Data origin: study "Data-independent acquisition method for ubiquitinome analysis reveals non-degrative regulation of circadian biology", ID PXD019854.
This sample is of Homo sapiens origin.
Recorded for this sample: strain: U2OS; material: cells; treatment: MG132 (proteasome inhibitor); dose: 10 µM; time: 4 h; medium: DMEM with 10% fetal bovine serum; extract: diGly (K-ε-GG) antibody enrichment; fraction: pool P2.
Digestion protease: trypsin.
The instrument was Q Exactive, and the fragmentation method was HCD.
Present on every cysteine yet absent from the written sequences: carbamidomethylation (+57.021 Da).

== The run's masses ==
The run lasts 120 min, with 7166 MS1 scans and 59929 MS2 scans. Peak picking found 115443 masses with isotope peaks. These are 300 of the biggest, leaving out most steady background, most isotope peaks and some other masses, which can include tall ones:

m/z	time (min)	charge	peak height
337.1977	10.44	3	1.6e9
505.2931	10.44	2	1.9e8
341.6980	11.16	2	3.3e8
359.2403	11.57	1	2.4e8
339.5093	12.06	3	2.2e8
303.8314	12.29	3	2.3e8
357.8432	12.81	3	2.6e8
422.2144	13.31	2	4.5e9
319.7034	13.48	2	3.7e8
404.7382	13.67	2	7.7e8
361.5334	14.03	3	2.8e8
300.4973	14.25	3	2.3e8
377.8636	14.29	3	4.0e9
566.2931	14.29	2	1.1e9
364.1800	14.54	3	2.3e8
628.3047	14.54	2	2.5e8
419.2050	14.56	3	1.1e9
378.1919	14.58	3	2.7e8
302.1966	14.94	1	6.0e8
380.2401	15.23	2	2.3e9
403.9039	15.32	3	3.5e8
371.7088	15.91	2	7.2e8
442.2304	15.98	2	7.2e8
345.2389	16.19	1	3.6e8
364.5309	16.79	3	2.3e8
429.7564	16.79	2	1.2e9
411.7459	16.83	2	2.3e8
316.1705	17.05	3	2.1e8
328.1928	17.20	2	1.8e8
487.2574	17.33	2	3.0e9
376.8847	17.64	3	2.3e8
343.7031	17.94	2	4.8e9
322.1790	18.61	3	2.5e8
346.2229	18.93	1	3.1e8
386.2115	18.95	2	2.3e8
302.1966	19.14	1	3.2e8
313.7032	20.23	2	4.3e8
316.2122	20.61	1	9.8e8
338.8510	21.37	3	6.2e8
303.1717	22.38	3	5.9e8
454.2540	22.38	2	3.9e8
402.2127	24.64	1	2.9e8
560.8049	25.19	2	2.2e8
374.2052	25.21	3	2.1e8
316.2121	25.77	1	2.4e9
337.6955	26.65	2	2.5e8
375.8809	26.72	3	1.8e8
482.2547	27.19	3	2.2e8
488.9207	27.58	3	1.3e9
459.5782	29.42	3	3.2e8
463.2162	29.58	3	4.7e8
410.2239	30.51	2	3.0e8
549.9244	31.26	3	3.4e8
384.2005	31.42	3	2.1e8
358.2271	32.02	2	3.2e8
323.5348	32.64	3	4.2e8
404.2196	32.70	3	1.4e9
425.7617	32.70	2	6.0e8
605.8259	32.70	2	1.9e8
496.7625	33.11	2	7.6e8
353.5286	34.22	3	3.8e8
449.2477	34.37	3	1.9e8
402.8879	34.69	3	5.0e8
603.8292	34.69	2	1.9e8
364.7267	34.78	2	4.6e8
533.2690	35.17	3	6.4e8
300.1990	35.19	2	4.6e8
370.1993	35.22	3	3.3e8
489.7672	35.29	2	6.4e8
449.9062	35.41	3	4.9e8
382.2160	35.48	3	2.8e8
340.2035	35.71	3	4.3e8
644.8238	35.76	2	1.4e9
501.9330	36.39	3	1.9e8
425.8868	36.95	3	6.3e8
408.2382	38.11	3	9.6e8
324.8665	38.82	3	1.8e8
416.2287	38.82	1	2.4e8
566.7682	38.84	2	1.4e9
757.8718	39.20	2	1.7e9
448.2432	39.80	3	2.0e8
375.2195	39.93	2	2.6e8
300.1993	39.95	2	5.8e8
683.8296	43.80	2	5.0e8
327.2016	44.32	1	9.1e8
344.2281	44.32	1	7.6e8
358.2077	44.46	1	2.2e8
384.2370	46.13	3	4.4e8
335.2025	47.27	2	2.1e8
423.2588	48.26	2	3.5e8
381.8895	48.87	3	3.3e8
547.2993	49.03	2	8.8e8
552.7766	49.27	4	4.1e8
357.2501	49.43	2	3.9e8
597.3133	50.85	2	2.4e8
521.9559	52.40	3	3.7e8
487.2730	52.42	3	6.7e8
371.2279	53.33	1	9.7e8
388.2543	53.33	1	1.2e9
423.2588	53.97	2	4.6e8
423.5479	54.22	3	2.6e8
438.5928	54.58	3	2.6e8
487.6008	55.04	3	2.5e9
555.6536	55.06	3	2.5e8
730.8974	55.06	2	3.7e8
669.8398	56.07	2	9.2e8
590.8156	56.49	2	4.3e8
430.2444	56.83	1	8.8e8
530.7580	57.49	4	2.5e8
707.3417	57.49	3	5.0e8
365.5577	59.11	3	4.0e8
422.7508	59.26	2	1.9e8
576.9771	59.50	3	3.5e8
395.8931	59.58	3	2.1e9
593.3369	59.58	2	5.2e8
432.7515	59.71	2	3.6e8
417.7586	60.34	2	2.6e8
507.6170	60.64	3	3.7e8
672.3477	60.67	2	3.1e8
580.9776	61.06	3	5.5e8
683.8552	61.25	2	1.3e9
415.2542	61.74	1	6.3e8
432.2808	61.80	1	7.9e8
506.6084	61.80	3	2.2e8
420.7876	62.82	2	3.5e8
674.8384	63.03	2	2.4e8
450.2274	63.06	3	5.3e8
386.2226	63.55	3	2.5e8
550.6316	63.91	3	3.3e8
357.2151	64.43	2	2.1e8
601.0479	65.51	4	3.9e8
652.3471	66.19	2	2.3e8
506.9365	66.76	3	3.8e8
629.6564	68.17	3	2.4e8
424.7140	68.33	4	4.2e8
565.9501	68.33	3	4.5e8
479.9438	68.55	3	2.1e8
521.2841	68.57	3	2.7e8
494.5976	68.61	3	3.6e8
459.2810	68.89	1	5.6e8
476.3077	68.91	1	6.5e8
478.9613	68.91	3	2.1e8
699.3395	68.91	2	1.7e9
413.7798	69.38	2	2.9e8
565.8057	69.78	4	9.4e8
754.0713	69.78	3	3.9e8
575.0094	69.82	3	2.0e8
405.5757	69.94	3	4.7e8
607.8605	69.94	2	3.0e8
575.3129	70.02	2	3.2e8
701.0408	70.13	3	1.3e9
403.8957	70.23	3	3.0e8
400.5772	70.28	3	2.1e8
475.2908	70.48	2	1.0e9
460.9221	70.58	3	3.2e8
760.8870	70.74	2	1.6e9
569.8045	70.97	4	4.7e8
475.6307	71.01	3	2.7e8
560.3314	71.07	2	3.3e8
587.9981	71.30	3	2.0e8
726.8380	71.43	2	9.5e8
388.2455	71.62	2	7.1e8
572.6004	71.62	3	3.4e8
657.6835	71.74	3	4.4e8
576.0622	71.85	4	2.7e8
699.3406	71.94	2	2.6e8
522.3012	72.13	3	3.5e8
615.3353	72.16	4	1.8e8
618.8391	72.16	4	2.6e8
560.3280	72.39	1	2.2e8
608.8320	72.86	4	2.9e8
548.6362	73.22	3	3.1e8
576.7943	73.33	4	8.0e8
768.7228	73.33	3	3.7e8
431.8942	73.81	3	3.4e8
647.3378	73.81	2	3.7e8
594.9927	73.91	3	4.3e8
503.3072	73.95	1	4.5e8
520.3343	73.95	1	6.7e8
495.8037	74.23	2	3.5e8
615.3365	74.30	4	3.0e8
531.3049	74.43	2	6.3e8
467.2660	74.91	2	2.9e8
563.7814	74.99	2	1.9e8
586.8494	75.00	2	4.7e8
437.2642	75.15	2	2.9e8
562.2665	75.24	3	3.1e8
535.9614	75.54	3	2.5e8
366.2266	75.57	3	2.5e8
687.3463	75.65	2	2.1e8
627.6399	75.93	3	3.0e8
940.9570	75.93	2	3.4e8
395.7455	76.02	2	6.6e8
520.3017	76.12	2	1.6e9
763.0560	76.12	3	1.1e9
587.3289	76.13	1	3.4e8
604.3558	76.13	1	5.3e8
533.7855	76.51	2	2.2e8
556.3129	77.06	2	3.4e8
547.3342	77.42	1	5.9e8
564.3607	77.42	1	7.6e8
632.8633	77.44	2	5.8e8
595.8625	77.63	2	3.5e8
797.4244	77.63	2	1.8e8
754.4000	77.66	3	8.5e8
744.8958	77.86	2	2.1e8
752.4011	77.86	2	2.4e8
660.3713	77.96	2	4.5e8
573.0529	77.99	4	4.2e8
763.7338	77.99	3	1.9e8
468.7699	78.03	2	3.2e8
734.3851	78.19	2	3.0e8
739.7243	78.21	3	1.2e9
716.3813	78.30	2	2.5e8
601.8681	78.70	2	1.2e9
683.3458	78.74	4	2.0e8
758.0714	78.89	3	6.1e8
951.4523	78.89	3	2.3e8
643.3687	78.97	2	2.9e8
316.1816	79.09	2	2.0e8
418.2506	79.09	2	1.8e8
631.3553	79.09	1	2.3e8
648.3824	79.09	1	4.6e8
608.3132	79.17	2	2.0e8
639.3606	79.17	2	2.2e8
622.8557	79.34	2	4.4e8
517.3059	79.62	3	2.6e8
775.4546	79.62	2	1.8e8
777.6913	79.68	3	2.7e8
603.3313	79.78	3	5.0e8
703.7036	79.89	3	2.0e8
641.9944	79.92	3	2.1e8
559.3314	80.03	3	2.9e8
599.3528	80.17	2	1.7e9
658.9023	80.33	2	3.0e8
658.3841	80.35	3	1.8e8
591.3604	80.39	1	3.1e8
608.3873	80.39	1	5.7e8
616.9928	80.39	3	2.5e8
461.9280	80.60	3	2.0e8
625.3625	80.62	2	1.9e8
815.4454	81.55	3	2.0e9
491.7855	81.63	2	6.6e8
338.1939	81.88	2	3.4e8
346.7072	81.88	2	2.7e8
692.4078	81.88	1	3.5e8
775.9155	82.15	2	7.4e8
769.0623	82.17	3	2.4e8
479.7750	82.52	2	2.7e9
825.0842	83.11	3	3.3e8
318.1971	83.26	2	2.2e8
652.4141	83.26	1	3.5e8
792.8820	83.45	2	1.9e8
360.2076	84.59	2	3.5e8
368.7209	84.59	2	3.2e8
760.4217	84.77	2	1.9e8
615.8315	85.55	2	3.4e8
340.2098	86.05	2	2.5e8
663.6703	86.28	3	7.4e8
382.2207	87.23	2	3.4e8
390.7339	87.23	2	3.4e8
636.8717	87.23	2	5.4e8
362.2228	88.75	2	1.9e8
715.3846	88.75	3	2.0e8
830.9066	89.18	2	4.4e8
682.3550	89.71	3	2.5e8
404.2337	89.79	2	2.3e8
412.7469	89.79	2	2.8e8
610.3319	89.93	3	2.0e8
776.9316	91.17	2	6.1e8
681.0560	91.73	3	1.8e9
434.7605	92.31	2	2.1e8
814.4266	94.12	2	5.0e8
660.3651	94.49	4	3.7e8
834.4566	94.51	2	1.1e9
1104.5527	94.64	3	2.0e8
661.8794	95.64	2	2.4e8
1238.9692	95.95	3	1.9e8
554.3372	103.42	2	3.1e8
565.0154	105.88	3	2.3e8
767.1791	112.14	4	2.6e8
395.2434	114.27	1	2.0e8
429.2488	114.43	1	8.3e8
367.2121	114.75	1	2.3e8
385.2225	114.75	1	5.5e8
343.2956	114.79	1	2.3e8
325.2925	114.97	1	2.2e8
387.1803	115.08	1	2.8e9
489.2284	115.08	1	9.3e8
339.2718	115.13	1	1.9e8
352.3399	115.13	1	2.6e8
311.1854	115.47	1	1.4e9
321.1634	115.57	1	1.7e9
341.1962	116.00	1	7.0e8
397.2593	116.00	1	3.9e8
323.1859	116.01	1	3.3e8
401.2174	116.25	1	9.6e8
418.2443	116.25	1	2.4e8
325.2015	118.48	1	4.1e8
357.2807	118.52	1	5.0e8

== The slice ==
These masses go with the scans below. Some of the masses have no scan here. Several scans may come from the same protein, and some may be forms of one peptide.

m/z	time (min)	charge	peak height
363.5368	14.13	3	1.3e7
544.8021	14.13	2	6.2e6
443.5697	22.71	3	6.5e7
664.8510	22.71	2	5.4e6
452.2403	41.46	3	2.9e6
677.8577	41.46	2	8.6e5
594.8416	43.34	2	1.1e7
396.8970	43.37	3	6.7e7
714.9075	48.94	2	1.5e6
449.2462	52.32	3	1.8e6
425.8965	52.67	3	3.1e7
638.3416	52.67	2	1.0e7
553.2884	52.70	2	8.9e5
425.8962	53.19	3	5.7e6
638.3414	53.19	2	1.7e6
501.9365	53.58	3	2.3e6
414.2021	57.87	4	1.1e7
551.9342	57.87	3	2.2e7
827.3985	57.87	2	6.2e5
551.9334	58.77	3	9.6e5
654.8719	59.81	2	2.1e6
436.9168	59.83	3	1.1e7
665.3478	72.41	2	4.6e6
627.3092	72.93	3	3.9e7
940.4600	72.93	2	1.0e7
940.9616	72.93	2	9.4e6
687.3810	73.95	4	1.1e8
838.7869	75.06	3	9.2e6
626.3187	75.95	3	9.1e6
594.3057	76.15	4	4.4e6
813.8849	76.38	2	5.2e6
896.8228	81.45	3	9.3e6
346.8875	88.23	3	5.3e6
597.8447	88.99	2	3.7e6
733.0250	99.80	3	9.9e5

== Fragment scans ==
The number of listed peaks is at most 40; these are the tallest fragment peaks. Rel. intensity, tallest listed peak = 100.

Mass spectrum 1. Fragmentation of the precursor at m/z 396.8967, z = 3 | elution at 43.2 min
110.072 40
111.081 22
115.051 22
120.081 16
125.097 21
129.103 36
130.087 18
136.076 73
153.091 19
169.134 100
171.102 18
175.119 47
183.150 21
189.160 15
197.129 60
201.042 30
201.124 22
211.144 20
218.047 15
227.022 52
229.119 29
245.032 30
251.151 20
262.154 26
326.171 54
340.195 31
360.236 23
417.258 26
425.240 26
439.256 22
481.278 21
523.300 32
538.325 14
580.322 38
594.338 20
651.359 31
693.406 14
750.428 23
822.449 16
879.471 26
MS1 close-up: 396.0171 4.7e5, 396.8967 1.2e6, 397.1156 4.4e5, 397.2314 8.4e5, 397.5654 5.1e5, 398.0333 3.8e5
Annotated peaks: y1 +R 175.12, y2 +K[GG] 417.26, y3 +Y 580.32, y4 +A 651.36, y5 +V 750.43, y6 +E 879.47, b2 +LP 211.14, b4 +VE 439.26, b5 +V 538.33, a2 183.15, PVE internal 326.17, PVEV internal 425.24, Y immonium 136.08
Peptide matches:
- LPVEVAYK[GG]R (0.98)

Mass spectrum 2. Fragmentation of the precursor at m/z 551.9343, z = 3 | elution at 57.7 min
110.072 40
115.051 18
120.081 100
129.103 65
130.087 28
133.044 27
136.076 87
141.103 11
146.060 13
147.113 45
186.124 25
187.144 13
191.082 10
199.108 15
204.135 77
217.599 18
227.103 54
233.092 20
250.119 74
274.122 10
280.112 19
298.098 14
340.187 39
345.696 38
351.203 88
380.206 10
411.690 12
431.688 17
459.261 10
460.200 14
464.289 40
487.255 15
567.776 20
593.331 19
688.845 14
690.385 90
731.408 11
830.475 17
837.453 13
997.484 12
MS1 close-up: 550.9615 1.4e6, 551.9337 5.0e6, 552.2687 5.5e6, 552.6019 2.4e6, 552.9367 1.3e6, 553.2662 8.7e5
Annotated peaks: y1 +K 147.11, y2 +G 204.14, y3 +F 351.20, y4 +I 464.29, y5 +E 593.33, y6 +P 690.39, y6^2 345.70, y7 +F 837.45, y8 +C 997.48, y9^2 +H 567.78, y10^2 +K[GG] 688.85, y1-H2O 129.10, y1-NH3 130.09, y2-H2O 186.12, a2 250.12, PE-CO internal 199.11, PE internal 227.10, HC internal 298.10, PEI internal 340.19, K[GG]H internal 380.21, FPEI internal 487.26, H immonium 110.07, F immonium 120.08, C(cam) immonium 133.04, Y immonium 136.08
Peptide matches:
- NYK[GG]HCFPEIFGK (0.99)

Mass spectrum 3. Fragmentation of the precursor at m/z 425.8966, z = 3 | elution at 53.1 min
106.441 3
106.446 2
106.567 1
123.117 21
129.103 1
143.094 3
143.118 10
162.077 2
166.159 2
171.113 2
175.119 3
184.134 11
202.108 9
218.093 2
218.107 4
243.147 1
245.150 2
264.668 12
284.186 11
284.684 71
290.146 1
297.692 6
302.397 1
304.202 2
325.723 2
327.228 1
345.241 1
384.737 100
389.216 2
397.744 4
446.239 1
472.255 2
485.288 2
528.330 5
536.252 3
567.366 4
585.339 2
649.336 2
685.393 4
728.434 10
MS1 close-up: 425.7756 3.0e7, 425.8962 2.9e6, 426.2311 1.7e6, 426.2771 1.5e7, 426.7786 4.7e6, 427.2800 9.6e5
Annotated peaks: y1 +R 175.12, y2 +D 290.15, y3 +V 389.22, y4 +M[Oxidation] 536.25, y5 +I 649.34, y6^2 +K[GG] 446.24, b2 +GL 171.11, y4-CH4SO 472.26, y5-CH4SO 585.34, a2 143.12
Peptide matches:
- GLVDK[GG]IM[Oxidation]VDR (0.90)

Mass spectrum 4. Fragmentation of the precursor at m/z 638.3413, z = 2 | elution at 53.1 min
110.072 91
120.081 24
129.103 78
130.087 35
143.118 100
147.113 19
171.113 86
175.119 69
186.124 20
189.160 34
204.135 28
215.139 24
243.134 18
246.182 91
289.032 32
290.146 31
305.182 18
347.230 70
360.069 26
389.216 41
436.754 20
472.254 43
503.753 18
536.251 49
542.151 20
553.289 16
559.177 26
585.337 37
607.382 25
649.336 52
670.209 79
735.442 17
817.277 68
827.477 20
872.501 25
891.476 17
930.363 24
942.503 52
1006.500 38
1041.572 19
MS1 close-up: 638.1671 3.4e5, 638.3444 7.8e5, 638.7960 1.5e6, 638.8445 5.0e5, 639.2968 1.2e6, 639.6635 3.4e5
The same neutral mass as scan 3, in a different charge state and at about the same time. The peaks in common include scan 3's b2, y1, y2, y3, y4 and y5.
Annotated peaks: y1 +R 175.12, y2 +D 290.15, y3 +V 389.22, y4 +M[Oxidation] 536.25, y5 +I 649.34, y6 +K[GG] 891.48, y7 +D 1006.50, y7^2 503.75, y8^2 +V 553.29, b2 +GL 171.11, y4-CH4SO 472.25, y5-CH4SO 585.34, y6-CH4SO 827.48, y7-CH4SO 942.50, y8-CH4SO 1041.57, a2 143.12
Peptide matches:
- GLVDK[GG]IM[Oxidation]VDR (0.99)

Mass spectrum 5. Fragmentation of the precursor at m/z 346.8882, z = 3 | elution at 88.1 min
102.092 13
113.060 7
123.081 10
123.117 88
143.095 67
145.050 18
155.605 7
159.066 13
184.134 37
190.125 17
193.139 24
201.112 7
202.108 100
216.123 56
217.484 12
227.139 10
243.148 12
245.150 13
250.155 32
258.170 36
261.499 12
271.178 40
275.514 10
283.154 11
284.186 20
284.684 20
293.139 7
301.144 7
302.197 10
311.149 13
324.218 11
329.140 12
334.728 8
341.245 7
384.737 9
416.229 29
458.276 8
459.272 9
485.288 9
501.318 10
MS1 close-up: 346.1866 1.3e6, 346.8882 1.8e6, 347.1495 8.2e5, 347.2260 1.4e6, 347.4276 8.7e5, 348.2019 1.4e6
Annotated peaks: none made
Peptide matches: unassigned

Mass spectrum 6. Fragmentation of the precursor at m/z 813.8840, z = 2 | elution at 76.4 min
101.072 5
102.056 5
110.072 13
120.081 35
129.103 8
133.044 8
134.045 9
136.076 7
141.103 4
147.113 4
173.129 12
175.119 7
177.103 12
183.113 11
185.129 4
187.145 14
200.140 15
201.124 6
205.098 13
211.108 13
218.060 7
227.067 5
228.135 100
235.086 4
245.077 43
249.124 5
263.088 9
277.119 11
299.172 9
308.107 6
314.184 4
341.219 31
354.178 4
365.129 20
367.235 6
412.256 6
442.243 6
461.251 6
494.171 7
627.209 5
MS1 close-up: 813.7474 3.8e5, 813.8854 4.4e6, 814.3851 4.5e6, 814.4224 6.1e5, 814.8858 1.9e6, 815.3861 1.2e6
Annotated peaks: y1 +D 134.05, y2 +E 263.09, y5 +CGF 627.21, b2 +IN 228.14, b3 +L 341.22, b4 +A 412.26, y2-H2O 245.08, b2-NH3 211.11, a2 200.14, GF-CO internal 177.10, LA internal 185.13, GF internal 205.10, CG internal 218.06, FE-CO internal 249.12, FE internal 277.12, NLA internal 299.17, FC internal 308.11, K[GG]A internal 314.18, FCG internal 365.13, AQK[GG] internal 442.24, K[GG]AF internal 461.25, CGFE internal 494.17, Q immonium 101.07, E immonium 102.06, F immonium 120.08, C(cam) immonium 133.04
Peptide matches:
- INLAQK[GG]AFCGFED (0.99)

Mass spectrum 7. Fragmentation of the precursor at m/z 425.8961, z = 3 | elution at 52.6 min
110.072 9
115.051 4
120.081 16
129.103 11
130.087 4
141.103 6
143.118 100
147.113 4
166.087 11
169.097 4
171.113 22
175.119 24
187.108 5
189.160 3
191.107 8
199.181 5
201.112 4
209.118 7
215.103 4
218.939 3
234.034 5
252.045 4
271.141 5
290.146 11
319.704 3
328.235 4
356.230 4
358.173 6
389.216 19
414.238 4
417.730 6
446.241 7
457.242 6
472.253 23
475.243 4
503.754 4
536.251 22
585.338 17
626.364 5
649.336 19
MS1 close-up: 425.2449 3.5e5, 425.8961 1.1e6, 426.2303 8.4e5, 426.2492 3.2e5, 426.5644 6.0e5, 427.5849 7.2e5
Same precursor as scan 3. Recurring here: scan 3's b2, y1, y2, y3, y4, y5 and y6^2.
Annotated peaks: y1 +R 175.12, y2 +D 290.15, y3 +V 389.22, y4 +M[Oxidation] 536.25, y5 +I 649.34, y6^2 +K[GG] 446.24, y7^2 +D 503.75, b2 +GL 171.11, y4-CH4SO 472.25, y5-CH4SO 585.34, y6-CH4SO^2 414.24, a2 143.12, VD-CO internal 187.11, VD internal 215.10, K[GG]I-CO internal 328.24, K[GG]I internal 356.23, DK[GG] internal 358.17, VDK[GG] internal 457.24
Peptide matches:
- GLVDK[GG]IM[Oxidation]VDR (0.99)

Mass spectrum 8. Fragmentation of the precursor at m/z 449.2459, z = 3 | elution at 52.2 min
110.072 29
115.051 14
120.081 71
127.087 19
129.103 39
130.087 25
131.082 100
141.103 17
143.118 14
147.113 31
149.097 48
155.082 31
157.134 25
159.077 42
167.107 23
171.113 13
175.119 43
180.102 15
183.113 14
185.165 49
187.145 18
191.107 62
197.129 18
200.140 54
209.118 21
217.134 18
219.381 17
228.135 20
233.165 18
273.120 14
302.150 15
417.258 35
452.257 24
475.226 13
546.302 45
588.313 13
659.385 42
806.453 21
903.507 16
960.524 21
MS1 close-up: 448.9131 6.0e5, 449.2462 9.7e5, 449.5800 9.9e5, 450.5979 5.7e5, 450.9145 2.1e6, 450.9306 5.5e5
Annotated peaks: y1 +R 175.12, y2 +K[GG] 417.26, y3 +E 546.30, y4 +L 659.39, y5 +F 806.45, y6 +P 903.51, y6^2 452.26, y7 +G 960.52, b2 +SA 159.08, b3 +N 273.12, a2 131.08, GP-CO internal 127.09, IG-CO internal 143.12, GP internal 155.08, IG internal 171.11, NI-CO internal 200.14, NI internal 228.14, GPF internal 302.15, F immonium 120.08
Peptide matches:
- SANIGPFLEK[GG]R (0.99)

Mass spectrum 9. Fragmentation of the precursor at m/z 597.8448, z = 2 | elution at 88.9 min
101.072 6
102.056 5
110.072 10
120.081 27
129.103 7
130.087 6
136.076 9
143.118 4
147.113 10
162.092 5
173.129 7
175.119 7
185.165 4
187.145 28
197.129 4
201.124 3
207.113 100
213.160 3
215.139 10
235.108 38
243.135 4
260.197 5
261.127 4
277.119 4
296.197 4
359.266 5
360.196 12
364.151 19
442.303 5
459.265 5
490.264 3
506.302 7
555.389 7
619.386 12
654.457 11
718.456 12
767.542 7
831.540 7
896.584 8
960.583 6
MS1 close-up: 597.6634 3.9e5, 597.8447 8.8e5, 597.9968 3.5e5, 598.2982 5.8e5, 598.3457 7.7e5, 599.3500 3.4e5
Annotated peaks: y1 +K 147.11, y2 +L 260.20, y3 +V 359.27, y4 +M[Oxidation] 506.30, y5 +I 619.39, y6 +V 718.46, y7 +I 831.54, y8 +E 960.58, b2 +SF 235.11, b3 +E 364.15, y1-H2O 129.10, y1-NH3 130.09, y4-CH4SO 442.30, y5-CH4SO 555.39, y6-CH4SO 654.46, y7-CH4SO 767.54, y8-CH4SO 896.58, a2 207.11, IV-CO internal 185.17, IV internal 213.16, EI-CO internal 215.14, EI internal 243.14, IM[Oxidation] internal 261.13, FE internal 277.12, VIM[Oxidation] internal 360.20, VIM[Oxidation]V internal 459.27, E immonium 102.06, F immonium 120.08
Peptide matches:
- SFEIVIM[Oxidation]VLK (0.99)

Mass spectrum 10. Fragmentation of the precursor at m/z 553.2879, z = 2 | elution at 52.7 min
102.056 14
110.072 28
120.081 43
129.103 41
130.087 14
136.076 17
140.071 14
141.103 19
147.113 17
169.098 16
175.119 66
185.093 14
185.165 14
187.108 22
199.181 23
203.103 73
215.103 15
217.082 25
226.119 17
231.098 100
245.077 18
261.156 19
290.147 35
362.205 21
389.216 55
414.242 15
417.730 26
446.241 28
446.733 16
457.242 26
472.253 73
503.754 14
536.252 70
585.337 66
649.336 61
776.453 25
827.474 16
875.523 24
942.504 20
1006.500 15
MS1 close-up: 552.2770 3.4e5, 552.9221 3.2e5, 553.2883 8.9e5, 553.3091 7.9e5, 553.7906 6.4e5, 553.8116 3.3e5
Against scan 7, this peptide measures about 170.11 Da lighter. The two peak together, so the shorter may have broken off the longer in the ion source. The peaks in common include scan 7's y1, y2, y3, y4, y5, y6^2 and y7^2.
Annotated peaks: y1 +R 175.12, y2 +D 290.15, y3 +V 389.22, y4 +M[Oxidation] 536.25, y5 +I 649.34, y6^2 +K[GG] 446.24, y7 +D 1006.50, y7^2 503.75, b2 +VD 215.10, b3 +K[GG] 457.24, y4-CH4SO 472.25, y5-CH4SO 585.34, y6-CH4SO 827.47, y6-CH4SO^2 414.24, y7-CH4SO 942.50, a2 187.11
Peptide matches:
- VDK[GG]IM[Oxidation]VDR (0.99)

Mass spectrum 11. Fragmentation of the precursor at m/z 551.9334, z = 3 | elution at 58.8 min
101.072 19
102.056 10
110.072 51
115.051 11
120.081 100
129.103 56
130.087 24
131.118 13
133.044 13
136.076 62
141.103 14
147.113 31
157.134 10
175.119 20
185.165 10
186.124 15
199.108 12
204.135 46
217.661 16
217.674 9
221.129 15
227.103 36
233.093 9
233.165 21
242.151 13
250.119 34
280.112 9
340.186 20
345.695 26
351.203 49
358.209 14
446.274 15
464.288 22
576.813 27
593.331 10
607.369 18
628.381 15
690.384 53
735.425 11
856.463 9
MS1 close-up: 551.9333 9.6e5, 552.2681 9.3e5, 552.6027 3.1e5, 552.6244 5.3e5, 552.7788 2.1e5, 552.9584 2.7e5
The same precursor as scan 2. The peaks in common include that scan's y1, y2, y3, y4, y5, y6 and y6^2.
Annotated peaks: y1 +K 147.11, y2 +G 204.14, y3 +F 351.20, y4 +I 464.29, y5 +E 593.33, y6 +P 690.38, y6^2 345.70, y1-H2O 129.10, y1-NH3 130.09, y2-H2O 186.12, y4-H2O 446.27, a2 250.12, PE-CO internal 199.11, PE internal 227.10, PEI internal 340.19, E immonium 102.06, H immonium 110.07, F immonium 120.08, C(cam) immonium 133.04, Y immonium 136.08
Peptide matches:
- NYK[GG]HCFPEIFGK (0.99)

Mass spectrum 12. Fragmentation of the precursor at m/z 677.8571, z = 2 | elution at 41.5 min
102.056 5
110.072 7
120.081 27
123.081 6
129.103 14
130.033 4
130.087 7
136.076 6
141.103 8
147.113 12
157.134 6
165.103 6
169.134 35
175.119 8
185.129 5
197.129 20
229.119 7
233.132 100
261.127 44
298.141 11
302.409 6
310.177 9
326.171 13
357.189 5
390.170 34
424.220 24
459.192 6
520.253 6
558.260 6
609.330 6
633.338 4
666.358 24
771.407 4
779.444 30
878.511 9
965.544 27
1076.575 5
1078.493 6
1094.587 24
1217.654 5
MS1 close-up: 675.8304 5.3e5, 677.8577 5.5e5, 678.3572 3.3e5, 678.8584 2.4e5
Annotated peaks: y1 +K 147.11, y2 +Y 310.18, y3 +N 424.22, y4 +K[GG] 666.36, y5 +I 779.44, y6 +V 878.51, y7 +S 965.54, y8 +E 1094.59, b2 +M[Oxidation]L 261.13, b3 +E 390.17, y1-H2O 129.10, y1-NH3 130.09, y8-H2O 1076.58, b2-CH4SO 197.13, b3-CH4SO 326.17, b4-H2O 459.19, b5-H2O 558.26, a2 233.13, K[GG]N internal 357.19, K[GG]NY internal 520.25, IK[GG]NY internal 633.34, E immonium 102.06, Y immonium 136.08
Peptide matches:
- M[Oxidation]LESVIK[GG]NYK (0.99)

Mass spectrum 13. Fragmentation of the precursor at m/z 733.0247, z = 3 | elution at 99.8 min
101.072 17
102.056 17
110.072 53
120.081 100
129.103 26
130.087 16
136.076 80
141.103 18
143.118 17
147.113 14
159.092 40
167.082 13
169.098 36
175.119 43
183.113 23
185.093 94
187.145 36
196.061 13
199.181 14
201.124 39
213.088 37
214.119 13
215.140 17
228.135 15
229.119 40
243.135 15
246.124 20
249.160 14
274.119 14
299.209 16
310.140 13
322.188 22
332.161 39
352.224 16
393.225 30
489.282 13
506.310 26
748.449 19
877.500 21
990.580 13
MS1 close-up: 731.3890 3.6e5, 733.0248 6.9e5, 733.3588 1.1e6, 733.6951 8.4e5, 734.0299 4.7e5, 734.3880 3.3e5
Annotated peaks: y1 +R 175.12, y2 +F 322.19, y3 +A 393.23, y4 +L 506.31, y5 +K[GG] 748.45, y7 +LE 990.58, b2 +ID 229.12, y4-NH3 489.28, a2 201.12, E immonium 102.06, F immonium 120.08, W immonium 159.09
Peptide matches:
- IDSWENAEDFLEK[GG]LAFR (0.99)

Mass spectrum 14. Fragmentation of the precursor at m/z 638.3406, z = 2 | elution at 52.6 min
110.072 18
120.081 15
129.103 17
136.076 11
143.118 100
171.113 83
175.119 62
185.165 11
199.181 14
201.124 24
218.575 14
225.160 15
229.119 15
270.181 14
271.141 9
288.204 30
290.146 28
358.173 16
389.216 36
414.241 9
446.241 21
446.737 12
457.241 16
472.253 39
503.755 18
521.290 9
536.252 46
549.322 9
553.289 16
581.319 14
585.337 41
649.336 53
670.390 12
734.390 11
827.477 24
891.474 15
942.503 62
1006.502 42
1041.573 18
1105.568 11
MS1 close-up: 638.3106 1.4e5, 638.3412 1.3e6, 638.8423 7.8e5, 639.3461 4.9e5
The same neutral mass as scan 7, at another charge and at about the same time. Shared peaks include that scan's b2, y1, y2, y3, y4, y5, y6^2 and y7^2.
Annotated peaks: y1 +R 175.12, y2 +D 290.15, y3 +V 389.22, y4 +M[Oxidation] 536.25, y5 +I 649.34, y6 +K[GG] 891.47, y6^2 446.24, y7 +D 1006.50, y7^2 503.76, y8 +V 1105.57, y8^2 553.29, b2 +GL 171.11, b3 +V 270.18, y4-CH4SO 472.25, y5-CH4SO 585.34, y6-CH4SO 827.48, y6-CH4SO^2 414.24, y7-CH4SO 942.50, y8-CH4SO 1041.57, y8-CH4SO^2 521.29, a2 143.12, DK[GG] internal 358.17, VDK[GG] internal 457.24
Peptide matches:
- GLVDK[GG]IM[Oxidation]VDR (0.99)

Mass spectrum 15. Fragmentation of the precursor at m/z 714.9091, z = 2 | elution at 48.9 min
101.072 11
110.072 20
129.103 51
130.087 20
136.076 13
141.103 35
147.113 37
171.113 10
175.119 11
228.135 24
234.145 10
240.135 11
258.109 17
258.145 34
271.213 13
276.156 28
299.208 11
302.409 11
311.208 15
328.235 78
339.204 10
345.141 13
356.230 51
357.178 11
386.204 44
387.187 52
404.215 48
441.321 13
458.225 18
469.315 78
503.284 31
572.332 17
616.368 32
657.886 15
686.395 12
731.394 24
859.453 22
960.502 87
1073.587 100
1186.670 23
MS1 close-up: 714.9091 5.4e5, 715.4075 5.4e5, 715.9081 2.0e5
Annotated peaks: y1 +K 147.11, y2 +E 276.16, y3 +Q 404.22, y4 +V 503.28, y5 +L 616.37, y6 +D 731.39, y7 +Q 859.45, y8 +T 960.50, y9 +L 1073.59, y10 +L 1186.67, b2 +K[GG]L 356.23, b3 +L 469.32, y1-H2O 129.10, y1-NH3 130.09, y2-H2O 258.15, y3-H2O 386.20, y3-NH3 387.19, b2-NH3 339.20, a2 328.24, a3 441.32, VQ internal 228.14, QE internal 258.11, TQD internal 345.14, QDL internal 357.18, LTQD internal 458.23, Q immonium 101.07
Peptide matches:
- K[GG]LLTQDLVQEK (0.50)
- K[GG]LITQDLVQEK (0.50)

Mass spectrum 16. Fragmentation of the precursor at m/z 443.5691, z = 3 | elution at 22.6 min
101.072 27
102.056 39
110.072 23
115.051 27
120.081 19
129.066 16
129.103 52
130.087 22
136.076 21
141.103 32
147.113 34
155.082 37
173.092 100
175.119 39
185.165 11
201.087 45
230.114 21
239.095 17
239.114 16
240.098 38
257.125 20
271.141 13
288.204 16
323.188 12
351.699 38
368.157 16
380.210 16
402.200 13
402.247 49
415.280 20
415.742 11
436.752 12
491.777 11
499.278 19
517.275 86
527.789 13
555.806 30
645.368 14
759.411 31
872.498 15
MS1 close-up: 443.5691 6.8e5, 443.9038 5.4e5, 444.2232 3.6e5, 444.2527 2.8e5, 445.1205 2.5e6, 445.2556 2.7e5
Annotated peaks: y1 +R 175.12, y2 +L 288.20, y3 +N 402.25, y4 +D 517.28, y5 +K[GG] 759.41, y5^2 380.21, y6 +I 872.50, y6^2 436.75, b2 +AE 201.09, y7-H2O^2 491.78, y8-H2O^2 555.81, a2 173.09, QQ internal 257.13, Q immonium 101.07, E immonium 102.06
Peptide matches:
- AEQQIK[GG]DNLR (0.99)

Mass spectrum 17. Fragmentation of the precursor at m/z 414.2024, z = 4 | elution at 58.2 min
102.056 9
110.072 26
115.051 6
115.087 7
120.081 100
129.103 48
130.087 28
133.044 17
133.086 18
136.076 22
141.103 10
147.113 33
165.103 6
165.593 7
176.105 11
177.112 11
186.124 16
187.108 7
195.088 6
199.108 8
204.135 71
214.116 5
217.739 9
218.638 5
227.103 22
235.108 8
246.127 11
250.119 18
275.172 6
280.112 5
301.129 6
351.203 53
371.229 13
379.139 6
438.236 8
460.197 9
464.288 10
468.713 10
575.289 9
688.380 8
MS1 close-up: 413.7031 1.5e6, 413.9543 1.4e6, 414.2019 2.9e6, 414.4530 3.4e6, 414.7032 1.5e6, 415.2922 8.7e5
The same neutral mass as scan 2, at another charge and at about the same time. Shared peaks include scan 2's y1, y2, y3 and y4.
Annotated peaks: y1 +K 147.11, y2 +G 204.14, y3 +F 351.20, y3^2 176.11, y4 +I 464.29, y1-H2O 129.10, y1-NH3 130.09, y2-H2O 186.12, y2-NH3 187.11, a2 250.12, PE-CO internal 199.11, PE internal 227.10, E immonium 102.06, H immonium 110.07, F immonium 120.08, C(cam) immonium 133.04, Y immonium 136.08
Peptide matches:
- NYK[GG]HCFPEIFGK (0.90)

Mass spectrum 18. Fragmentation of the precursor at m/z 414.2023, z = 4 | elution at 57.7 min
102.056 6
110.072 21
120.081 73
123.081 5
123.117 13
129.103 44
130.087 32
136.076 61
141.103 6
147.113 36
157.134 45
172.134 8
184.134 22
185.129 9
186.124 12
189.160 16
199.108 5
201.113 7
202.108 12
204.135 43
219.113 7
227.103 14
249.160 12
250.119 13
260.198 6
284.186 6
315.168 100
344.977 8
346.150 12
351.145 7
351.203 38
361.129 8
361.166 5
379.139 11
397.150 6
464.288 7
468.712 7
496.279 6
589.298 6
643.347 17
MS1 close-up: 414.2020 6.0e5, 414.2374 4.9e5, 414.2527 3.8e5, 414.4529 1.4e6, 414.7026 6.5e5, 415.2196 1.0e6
Same precursor as scan 17. Recurring here: scan 17's y1, y2, y3 and y4.
Annotated peaks: y1 +K 147.11, y2 +G 204.14, y3 +F 351.20, y4 +I 464.29, y1-H2O 129.10, y1-NH3 130.09, y2-H2O 186.12, a2 250.12, PE-CO internal 199.11, PE internal 227.10, E immonium 102.06, H immonium 110.07, F immonium 120.08, Y immonium 136.08
Peptide matches:
- NYK[GG]HCFPEIFGK (0.90)

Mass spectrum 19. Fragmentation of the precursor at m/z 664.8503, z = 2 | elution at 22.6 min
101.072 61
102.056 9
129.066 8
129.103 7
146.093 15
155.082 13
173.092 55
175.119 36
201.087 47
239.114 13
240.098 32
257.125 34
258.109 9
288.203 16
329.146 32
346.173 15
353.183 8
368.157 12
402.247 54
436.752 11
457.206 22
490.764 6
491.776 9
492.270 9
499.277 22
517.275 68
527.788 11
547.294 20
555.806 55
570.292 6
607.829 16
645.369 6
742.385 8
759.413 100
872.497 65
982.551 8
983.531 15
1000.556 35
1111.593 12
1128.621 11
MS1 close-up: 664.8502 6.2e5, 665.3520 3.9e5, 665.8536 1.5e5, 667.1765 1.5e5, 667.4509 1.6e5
The same neutral mass as scan 16, at another charge and at about the same time. Recurring here: that scan's b2, y1, y2, y3, y4, y5, y6 and y6^2.
Annotated peaks: y1 +R 175.12, y2 +L 288.20, y3 +N 402.25, y4 +D 517.28, y5 +K[GG] 759.41, y6 +I 872.50, y6^2 436.75, y7 +Q 1000.56, y8 +Q 1128.62, b2 +AE 201.09, b3 +Q 329.15, b4 +Q 457.21, b5 +I 570.29, y5-NH3 742.39, y7-H2O 982.55, y7-NH3 983.53, y7-H2O^2 491.78, y7-NH3^2 492.27, y8-NH3 1111.59, y8-H2O^2 555.81, a2 173.09, EQ-H2O internal 240.10, QQ internal 257.13, EQ internal 258.11, Q immonium 101.07, E immonium 102.06
Peptide matches:
- AEQQIK[GG]DNLR (0.99)

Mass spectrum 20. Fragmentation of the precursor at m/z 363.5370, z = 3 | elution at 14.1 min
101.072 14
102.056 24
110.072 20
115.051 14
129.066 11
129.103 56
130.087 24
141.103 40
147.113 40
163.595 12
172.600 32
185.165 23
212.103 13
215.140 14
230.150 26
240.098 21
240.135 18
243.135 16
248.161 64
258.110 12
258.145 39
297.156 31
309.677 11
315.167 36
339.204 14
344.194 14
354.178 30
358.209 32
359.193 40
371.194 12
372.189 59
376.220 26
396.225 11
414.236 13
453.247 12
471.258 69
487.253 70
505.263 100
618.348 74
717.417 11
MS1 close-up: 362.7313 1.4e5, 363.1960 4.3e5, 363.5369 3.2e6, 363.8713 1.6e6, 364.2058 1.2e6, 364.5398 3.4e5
Annotated peaks: y1 +K 147.11, y2 +T 248.16, y3 +Q 376.22, y4 +E 505.26, y5 +I 618.35, y5^2 309.68, y6 +V 717.42, b2 +K[GG]E 372.19, b3 +V 471.26, y1-H2O 129.10, y1-NH3 130.09, y2-H2O 230.15, y3-H2O 358.21, y3-NH3 359.19, y4-H2O 487.25, b2-H2O 354.18, b3-H2O 453.25, a2 344.19, IE-CO internal 215.14, EQ-H2O internal 240.10, IE internal 243.14, EQ internal 258.11, IEQ internal 371.19, Q immonium 101.07, E immonium 102.06
Peptide matches:
- K[GG]EVIEQTK (0.99)

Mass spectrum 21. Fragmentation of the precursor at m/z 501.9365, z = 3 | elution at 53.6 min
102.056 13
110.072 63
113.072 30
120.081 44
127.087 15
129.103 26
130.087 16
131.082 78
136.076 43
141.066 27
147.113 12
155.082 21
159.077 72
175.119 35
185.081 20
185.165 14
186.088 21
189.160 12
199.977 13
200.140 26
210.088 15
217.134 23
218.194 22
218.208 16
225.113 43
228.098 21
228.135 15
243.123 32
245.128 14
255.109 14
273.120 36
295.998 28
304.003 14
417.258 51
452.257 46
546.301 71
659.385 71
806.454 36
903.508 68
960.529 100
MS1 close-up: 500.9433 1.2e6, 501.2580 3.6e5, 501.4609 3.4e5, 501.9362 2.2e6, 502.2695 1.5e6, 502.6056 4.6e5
Against scan 8, the neutral mass is about 158.07 Da heavier. Shared peaks include scan 8's y1, y2, y3, y4, y5, y6, y6^2 and y7.
Annotated peaks: y1 +R 175.12, y2 +K[GG] 417.26, y3 +E 546.30, y4 +L 659.39, y5 +F 806.45, y6 +P 903.51, y6^2 452.26, y7 +G 960.53, b2 +AS 159.08, b2-H2O 141.07, b3-H2O 228.10, a2 131.08, GP-CO internal 127.09, GP internal 155.08, AN internal 186.09, NI-CO internal 200.14, PF-CO internal 217.13, NI internal 228.14, PF internal 245.13, SAN-H2O internal 255.11, SAN internal 273.12, E immonium 102.06, F immonium 120.08
Peptide matches:
- ASSANIGPFLEK[GG]R (0.99)

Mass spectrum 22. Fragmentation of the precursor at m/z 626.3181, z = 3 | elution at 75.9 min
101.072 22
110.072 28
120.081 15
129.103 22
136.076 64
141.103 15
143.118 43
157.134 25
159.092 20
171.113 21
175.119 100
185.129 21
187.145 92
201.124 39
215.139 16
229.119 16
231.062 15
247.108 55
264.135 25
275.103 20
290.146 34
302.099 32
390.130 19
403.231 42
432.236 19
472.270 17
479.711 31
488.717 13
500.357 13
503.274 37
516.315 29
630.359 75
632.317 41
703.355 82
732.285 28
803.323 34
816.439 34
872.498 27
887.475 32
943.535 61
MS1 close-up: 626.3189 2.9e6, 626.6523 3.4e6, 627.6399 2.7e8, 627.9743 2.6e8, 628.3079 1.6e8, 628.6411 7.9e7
Annotated peaks: y1 +R 175.12, y2 +D 290.15, y3 +I 403.23, y4 +L 516.32, y5 +N 630.36, y6 +K[GG] 872.50, y7 +A 943.54, y7^2 472.27, b2-NH3 275.10, b3-NH3 390.13, b6-H2O 732.29, b7-H2O 803.32, a1 101.07, a2 264.14, AI-CO internal 157.13, AI internal 185.13, DI-CO internal 201.12, DI internal 229.12, DD internal 231.06, DDA internal 302.10, Y immonium 136.08
Peptide matches:
- QYDIDDAIAK[GG]NLIDR (0.99)

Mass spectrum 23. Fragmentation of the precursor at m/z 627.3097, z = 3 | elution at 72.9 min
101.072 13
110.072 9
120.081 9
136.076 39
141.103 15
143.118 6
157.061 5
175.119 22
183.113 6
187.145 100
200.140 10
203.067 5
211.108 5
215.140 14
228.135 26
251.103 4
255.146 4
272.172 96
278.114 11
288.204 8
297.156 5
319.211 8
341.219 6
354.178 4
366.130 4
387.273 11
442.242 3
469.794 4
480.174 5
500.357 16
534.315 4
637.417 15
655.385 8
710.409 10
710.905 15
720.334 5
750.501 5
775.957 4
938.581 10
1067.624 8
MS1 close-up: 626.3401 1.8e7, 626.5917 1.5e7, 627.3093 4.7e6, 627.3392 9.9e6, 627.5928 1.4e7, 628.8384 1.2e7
Annotated peaks: y1 +R 175.12, y2 +P 272.17, y6 720.33, b2 +IN 228.14, b3 +L 341.22, y2-NH3 255.15, b2-NH3 211.11, a2 200.14, AQK[GG] internal 442.24, Q immonium 101.07, F immonium 120.08
Peptide matches:
- INLAQK[GG]AFCGFEDPR (0.90)

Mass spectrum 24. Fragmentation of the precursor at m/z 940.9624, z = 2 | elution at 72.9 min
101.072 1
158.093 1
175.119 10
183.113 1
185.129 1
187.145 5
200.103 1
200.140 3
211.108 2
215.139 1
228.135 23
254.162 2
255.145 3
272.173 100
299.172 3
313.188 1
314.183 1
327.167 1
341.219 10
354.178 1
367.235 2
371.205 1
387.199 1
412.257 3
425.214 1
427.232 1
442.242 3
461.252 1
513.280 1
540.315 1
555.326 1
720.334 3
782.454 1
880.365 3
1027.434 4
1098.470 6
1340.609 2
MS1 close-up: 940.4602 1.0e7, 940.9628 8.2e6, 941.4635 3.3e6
Annotated peaks: y1 +R 175.12, y2 +P 272.17, y3 +D 387.20, y6 +GFE 720.33, y7 +C 880.37, y8 +F 1027.43, y9 +A 1098.47, y10 +K[GG] 1340.61, b2 +IN 228.14, b3 +L 341.22, b4 +A 412.26, b5 +Q 540.32, b6 +K[GG] 782.45, y1-NH3 158.09, y2-H2O 254.16, y2-NH3 255.15, b2-NH3 211.11, a2 200.14, LA internal 185.13, AQ internal 200.10, NLA internal 299.17, LAQ internal 313.19, K[GG]A internal 314.18, QK[GG] internal 371.21, NLAQ internal 427.23, AQK[GG] internal 442.24, K[GG]AF internal 461.25, AQK[GG]A internal 513.28, LAQK[GG] internal 555.33, Q immonium 101.07
Peptide matches:
- INLAQK[GG]AFCGFEDPR via the M+1 peak (0.99)

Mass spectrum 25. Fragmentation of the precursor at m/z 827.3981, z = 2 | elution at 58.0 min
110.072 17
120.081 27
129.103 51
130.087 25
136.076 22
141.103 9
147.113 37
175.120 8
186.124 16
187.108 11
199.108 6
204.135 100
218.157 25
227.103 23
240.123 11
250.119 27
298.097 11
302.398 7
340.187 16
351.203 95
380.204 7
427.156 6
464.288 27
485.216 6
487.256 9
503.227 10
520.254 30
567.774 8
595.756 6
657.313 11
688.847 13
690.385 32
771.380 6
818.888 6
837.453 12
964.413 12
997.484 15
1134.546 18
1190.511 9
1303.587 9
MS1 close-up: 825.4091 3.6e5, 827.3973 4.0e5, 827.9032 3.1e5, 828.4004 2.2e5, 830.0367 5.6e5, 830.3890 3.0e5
Same neutral mass as scan 2, in a different charge state and at about the same time. The peaks in common include scan 2's y2, y3, y4, y6, y7, y8, y9^2 and y10^2.
Annotated peaks: y1 +K 147.11, y2 +G 204.14, y3 +F 351.20, y4 +I 464.29, y6 +PE 690.39, y7 +F 837.45, y8 +C 997.48, y9 +H 1134.55, y9^2 567.77, y10^2 +K[GG] 688.85, b3 +NYK[GG] 520.25, b4 +H 657.31, b6 +CF 964.41, b8 +PE 1190.51, b8^2 595.76, b9 +I 1303.59, y1-H2O 129.10, y1-NH3 130.09, y2-H2O 186.12, y2-NH3 187.11, b3-NH3 503.23, a2 250.12, parent-NH3^2 818.89, PE-CO internal 199.11, PE internal 227.10, HC internal 298.10, PEI internal 340.19, K[GG]H internal 380.20, FPEI internal 487.26, H immonium 110.07, F immonium 120.08, Y immonium 136.08
Peptide matches:
- NYK[GG]HCFPEIFGK (0.99)

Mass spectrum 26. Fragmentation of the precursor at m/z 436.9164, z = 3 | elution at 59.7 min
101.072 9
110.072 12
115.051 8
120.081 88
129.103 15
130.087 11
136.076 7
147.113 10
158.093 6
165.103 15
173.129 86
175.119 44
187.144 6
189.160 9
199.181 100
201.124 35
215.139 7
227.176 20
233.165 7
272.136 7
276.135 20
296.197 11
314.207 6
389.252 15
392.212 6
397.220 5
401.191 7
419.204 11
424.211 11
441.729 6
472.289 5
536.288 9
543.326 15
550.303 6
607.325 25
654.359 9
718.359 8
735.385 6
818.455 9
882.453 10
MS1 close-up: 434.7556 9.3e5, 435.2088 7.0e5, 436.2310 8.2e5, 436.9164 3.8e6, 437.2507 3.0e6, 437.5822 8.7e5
Annotated peaks: y1 +K 147.11, y2 +K[GG] 389.25, y3 +M[Oxidation] 536.29, y4 +A 607.33, y5 +Q 735.39, y6 +F 882.45, y6^2 441.73, b2 +LI 227.18, b3 +S 314.21, y1-H2O 129.10, y1-NH3 130.09, y3-CH4SO 472.29, y4-CH4SO 543.33, y5-NH3 718.36, y6-CH4SO 818.46, b3-H2O 296.20, a2 199.18, IS-CO internal 173.13, IS internal 201.12, FQ internal 276.14, Q immonium 101.07, F immonium 120.08
Peptide matches:
- LISLFQAM[Oxidation]K[GG]K (0.99)

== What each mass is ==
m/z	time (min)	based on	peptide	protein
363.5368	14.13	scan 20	K[GG]EVIEQTK	NCOA4
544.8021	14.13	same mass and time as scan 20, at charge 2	K[GG]EVIEQTK	NCOA4
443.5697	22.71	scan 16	AEQQIK[GG]DNLR	NCOA4
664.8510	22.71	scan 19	AEQQIK[GG]DNLR	NCOA4
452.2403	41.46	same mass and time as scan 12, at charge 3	M[Oxidation]LESVIK[GG]NYK	MAGEA1 (or a close relative)
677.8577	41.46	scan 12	M[Oxidation]LESVIK[GG]NYK	MAGEA1 (or a close relative)
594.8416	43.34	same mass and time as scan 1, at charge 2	LPVEVAYK[GG]R	PLEC
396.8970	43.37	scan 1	LPVEVAYK[GG]R	PLEC
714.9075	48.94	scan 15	K[GG]LLTQDLVQEK (I or L uncertain)	MAGEA1 (or a close relative)
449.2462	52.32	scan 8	SANIGPFLEK[GG]R	NCOA4
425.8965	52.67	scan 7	GLVDK[GG]IM[Oxidation]VDR	PLEC
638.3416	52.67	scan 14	GLVDK[GG]IM[Oxidation]VDR	PLEC
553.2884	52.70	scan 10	VDK[GG]IM[Oxidation]VDR	PLEC
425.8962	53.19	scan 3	GLVDK[GG]IM[Oxidation]VDR	PLEC
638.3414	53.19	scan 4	GLVDK[GG]IM[Oxidation]VDR	PLEC
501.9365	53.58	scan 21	ASSANIGPFLEK[GG]R	NCOA4
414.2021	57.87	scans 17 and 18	NYK[GG]HCFPEIFGK	MAGEA1
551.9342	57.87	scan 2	NYK[GG]HCFPEIFGK	MAGEA1
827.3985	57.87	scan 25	NYK[GG]HCFPEIFGK	MAGEA1
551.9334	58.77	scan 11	NYK[GG]HCFPEIFGK	MAGEA1
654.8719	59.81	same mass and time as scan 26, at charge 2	LISLFQAM[Oxidation]K[GG]K	PLEC
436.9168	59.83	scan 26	LISLFQAM[Oxidation]K[GG]K	PLEC
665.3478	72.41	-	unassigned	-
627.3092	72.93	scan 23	INLAQK[GG]AFCGFEDPR	PLEC
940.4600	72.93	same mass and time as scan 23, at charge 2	INLAQK[GG]AFCGFEDPR	PLEC
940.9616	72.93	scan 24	INLAQK[GG]AFCGFEDPR via the M+1 peak	PLEC
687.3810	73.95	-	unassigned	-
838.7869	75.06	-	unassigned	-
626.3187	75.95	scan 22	QYDIDDAIAK[GG]NLIDR	PLEC
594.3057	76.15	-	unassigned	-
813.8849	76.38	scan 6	INLAQK[GG]AFCGFED	PLEC
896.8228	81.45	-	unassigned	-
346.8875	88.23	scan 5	unassigned	-
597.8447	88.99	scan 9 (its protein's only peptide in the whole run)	SFEIVIM[Oxidation]VLK	LGALS8 (rests on one peptide)
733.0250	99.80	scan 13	IDSWENAEDFLEK[GG]LAFR	GNL2

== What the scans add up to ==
- Scans 1, 3, 4, 6, 7, 10, 14, 22, 23, 24 and 26: 7 peptides of Plectin (PLEC, Q15149). These scans cover residues 4159-4168, 4198-4206, 4339-4353 and 4476-4500 of its 4684 residues.
- Scans 2, 11, 12, 15, 17, 18 and 25: 3 peptides of Melanoma-associated antigen 1 (MAGEA1, P43355). These scans cover residues 128-146 and 237-247 of its 309 residues. 2 of the peptides could also come from a close relative.
- Scans 8, 16, 19, 20 and 21: 4 peptides of Nuclear receptor coactivator 4 (NCOA4, Q13772). These scans cover residues 37-46, 170-182 and 465-472 of its 614 residues.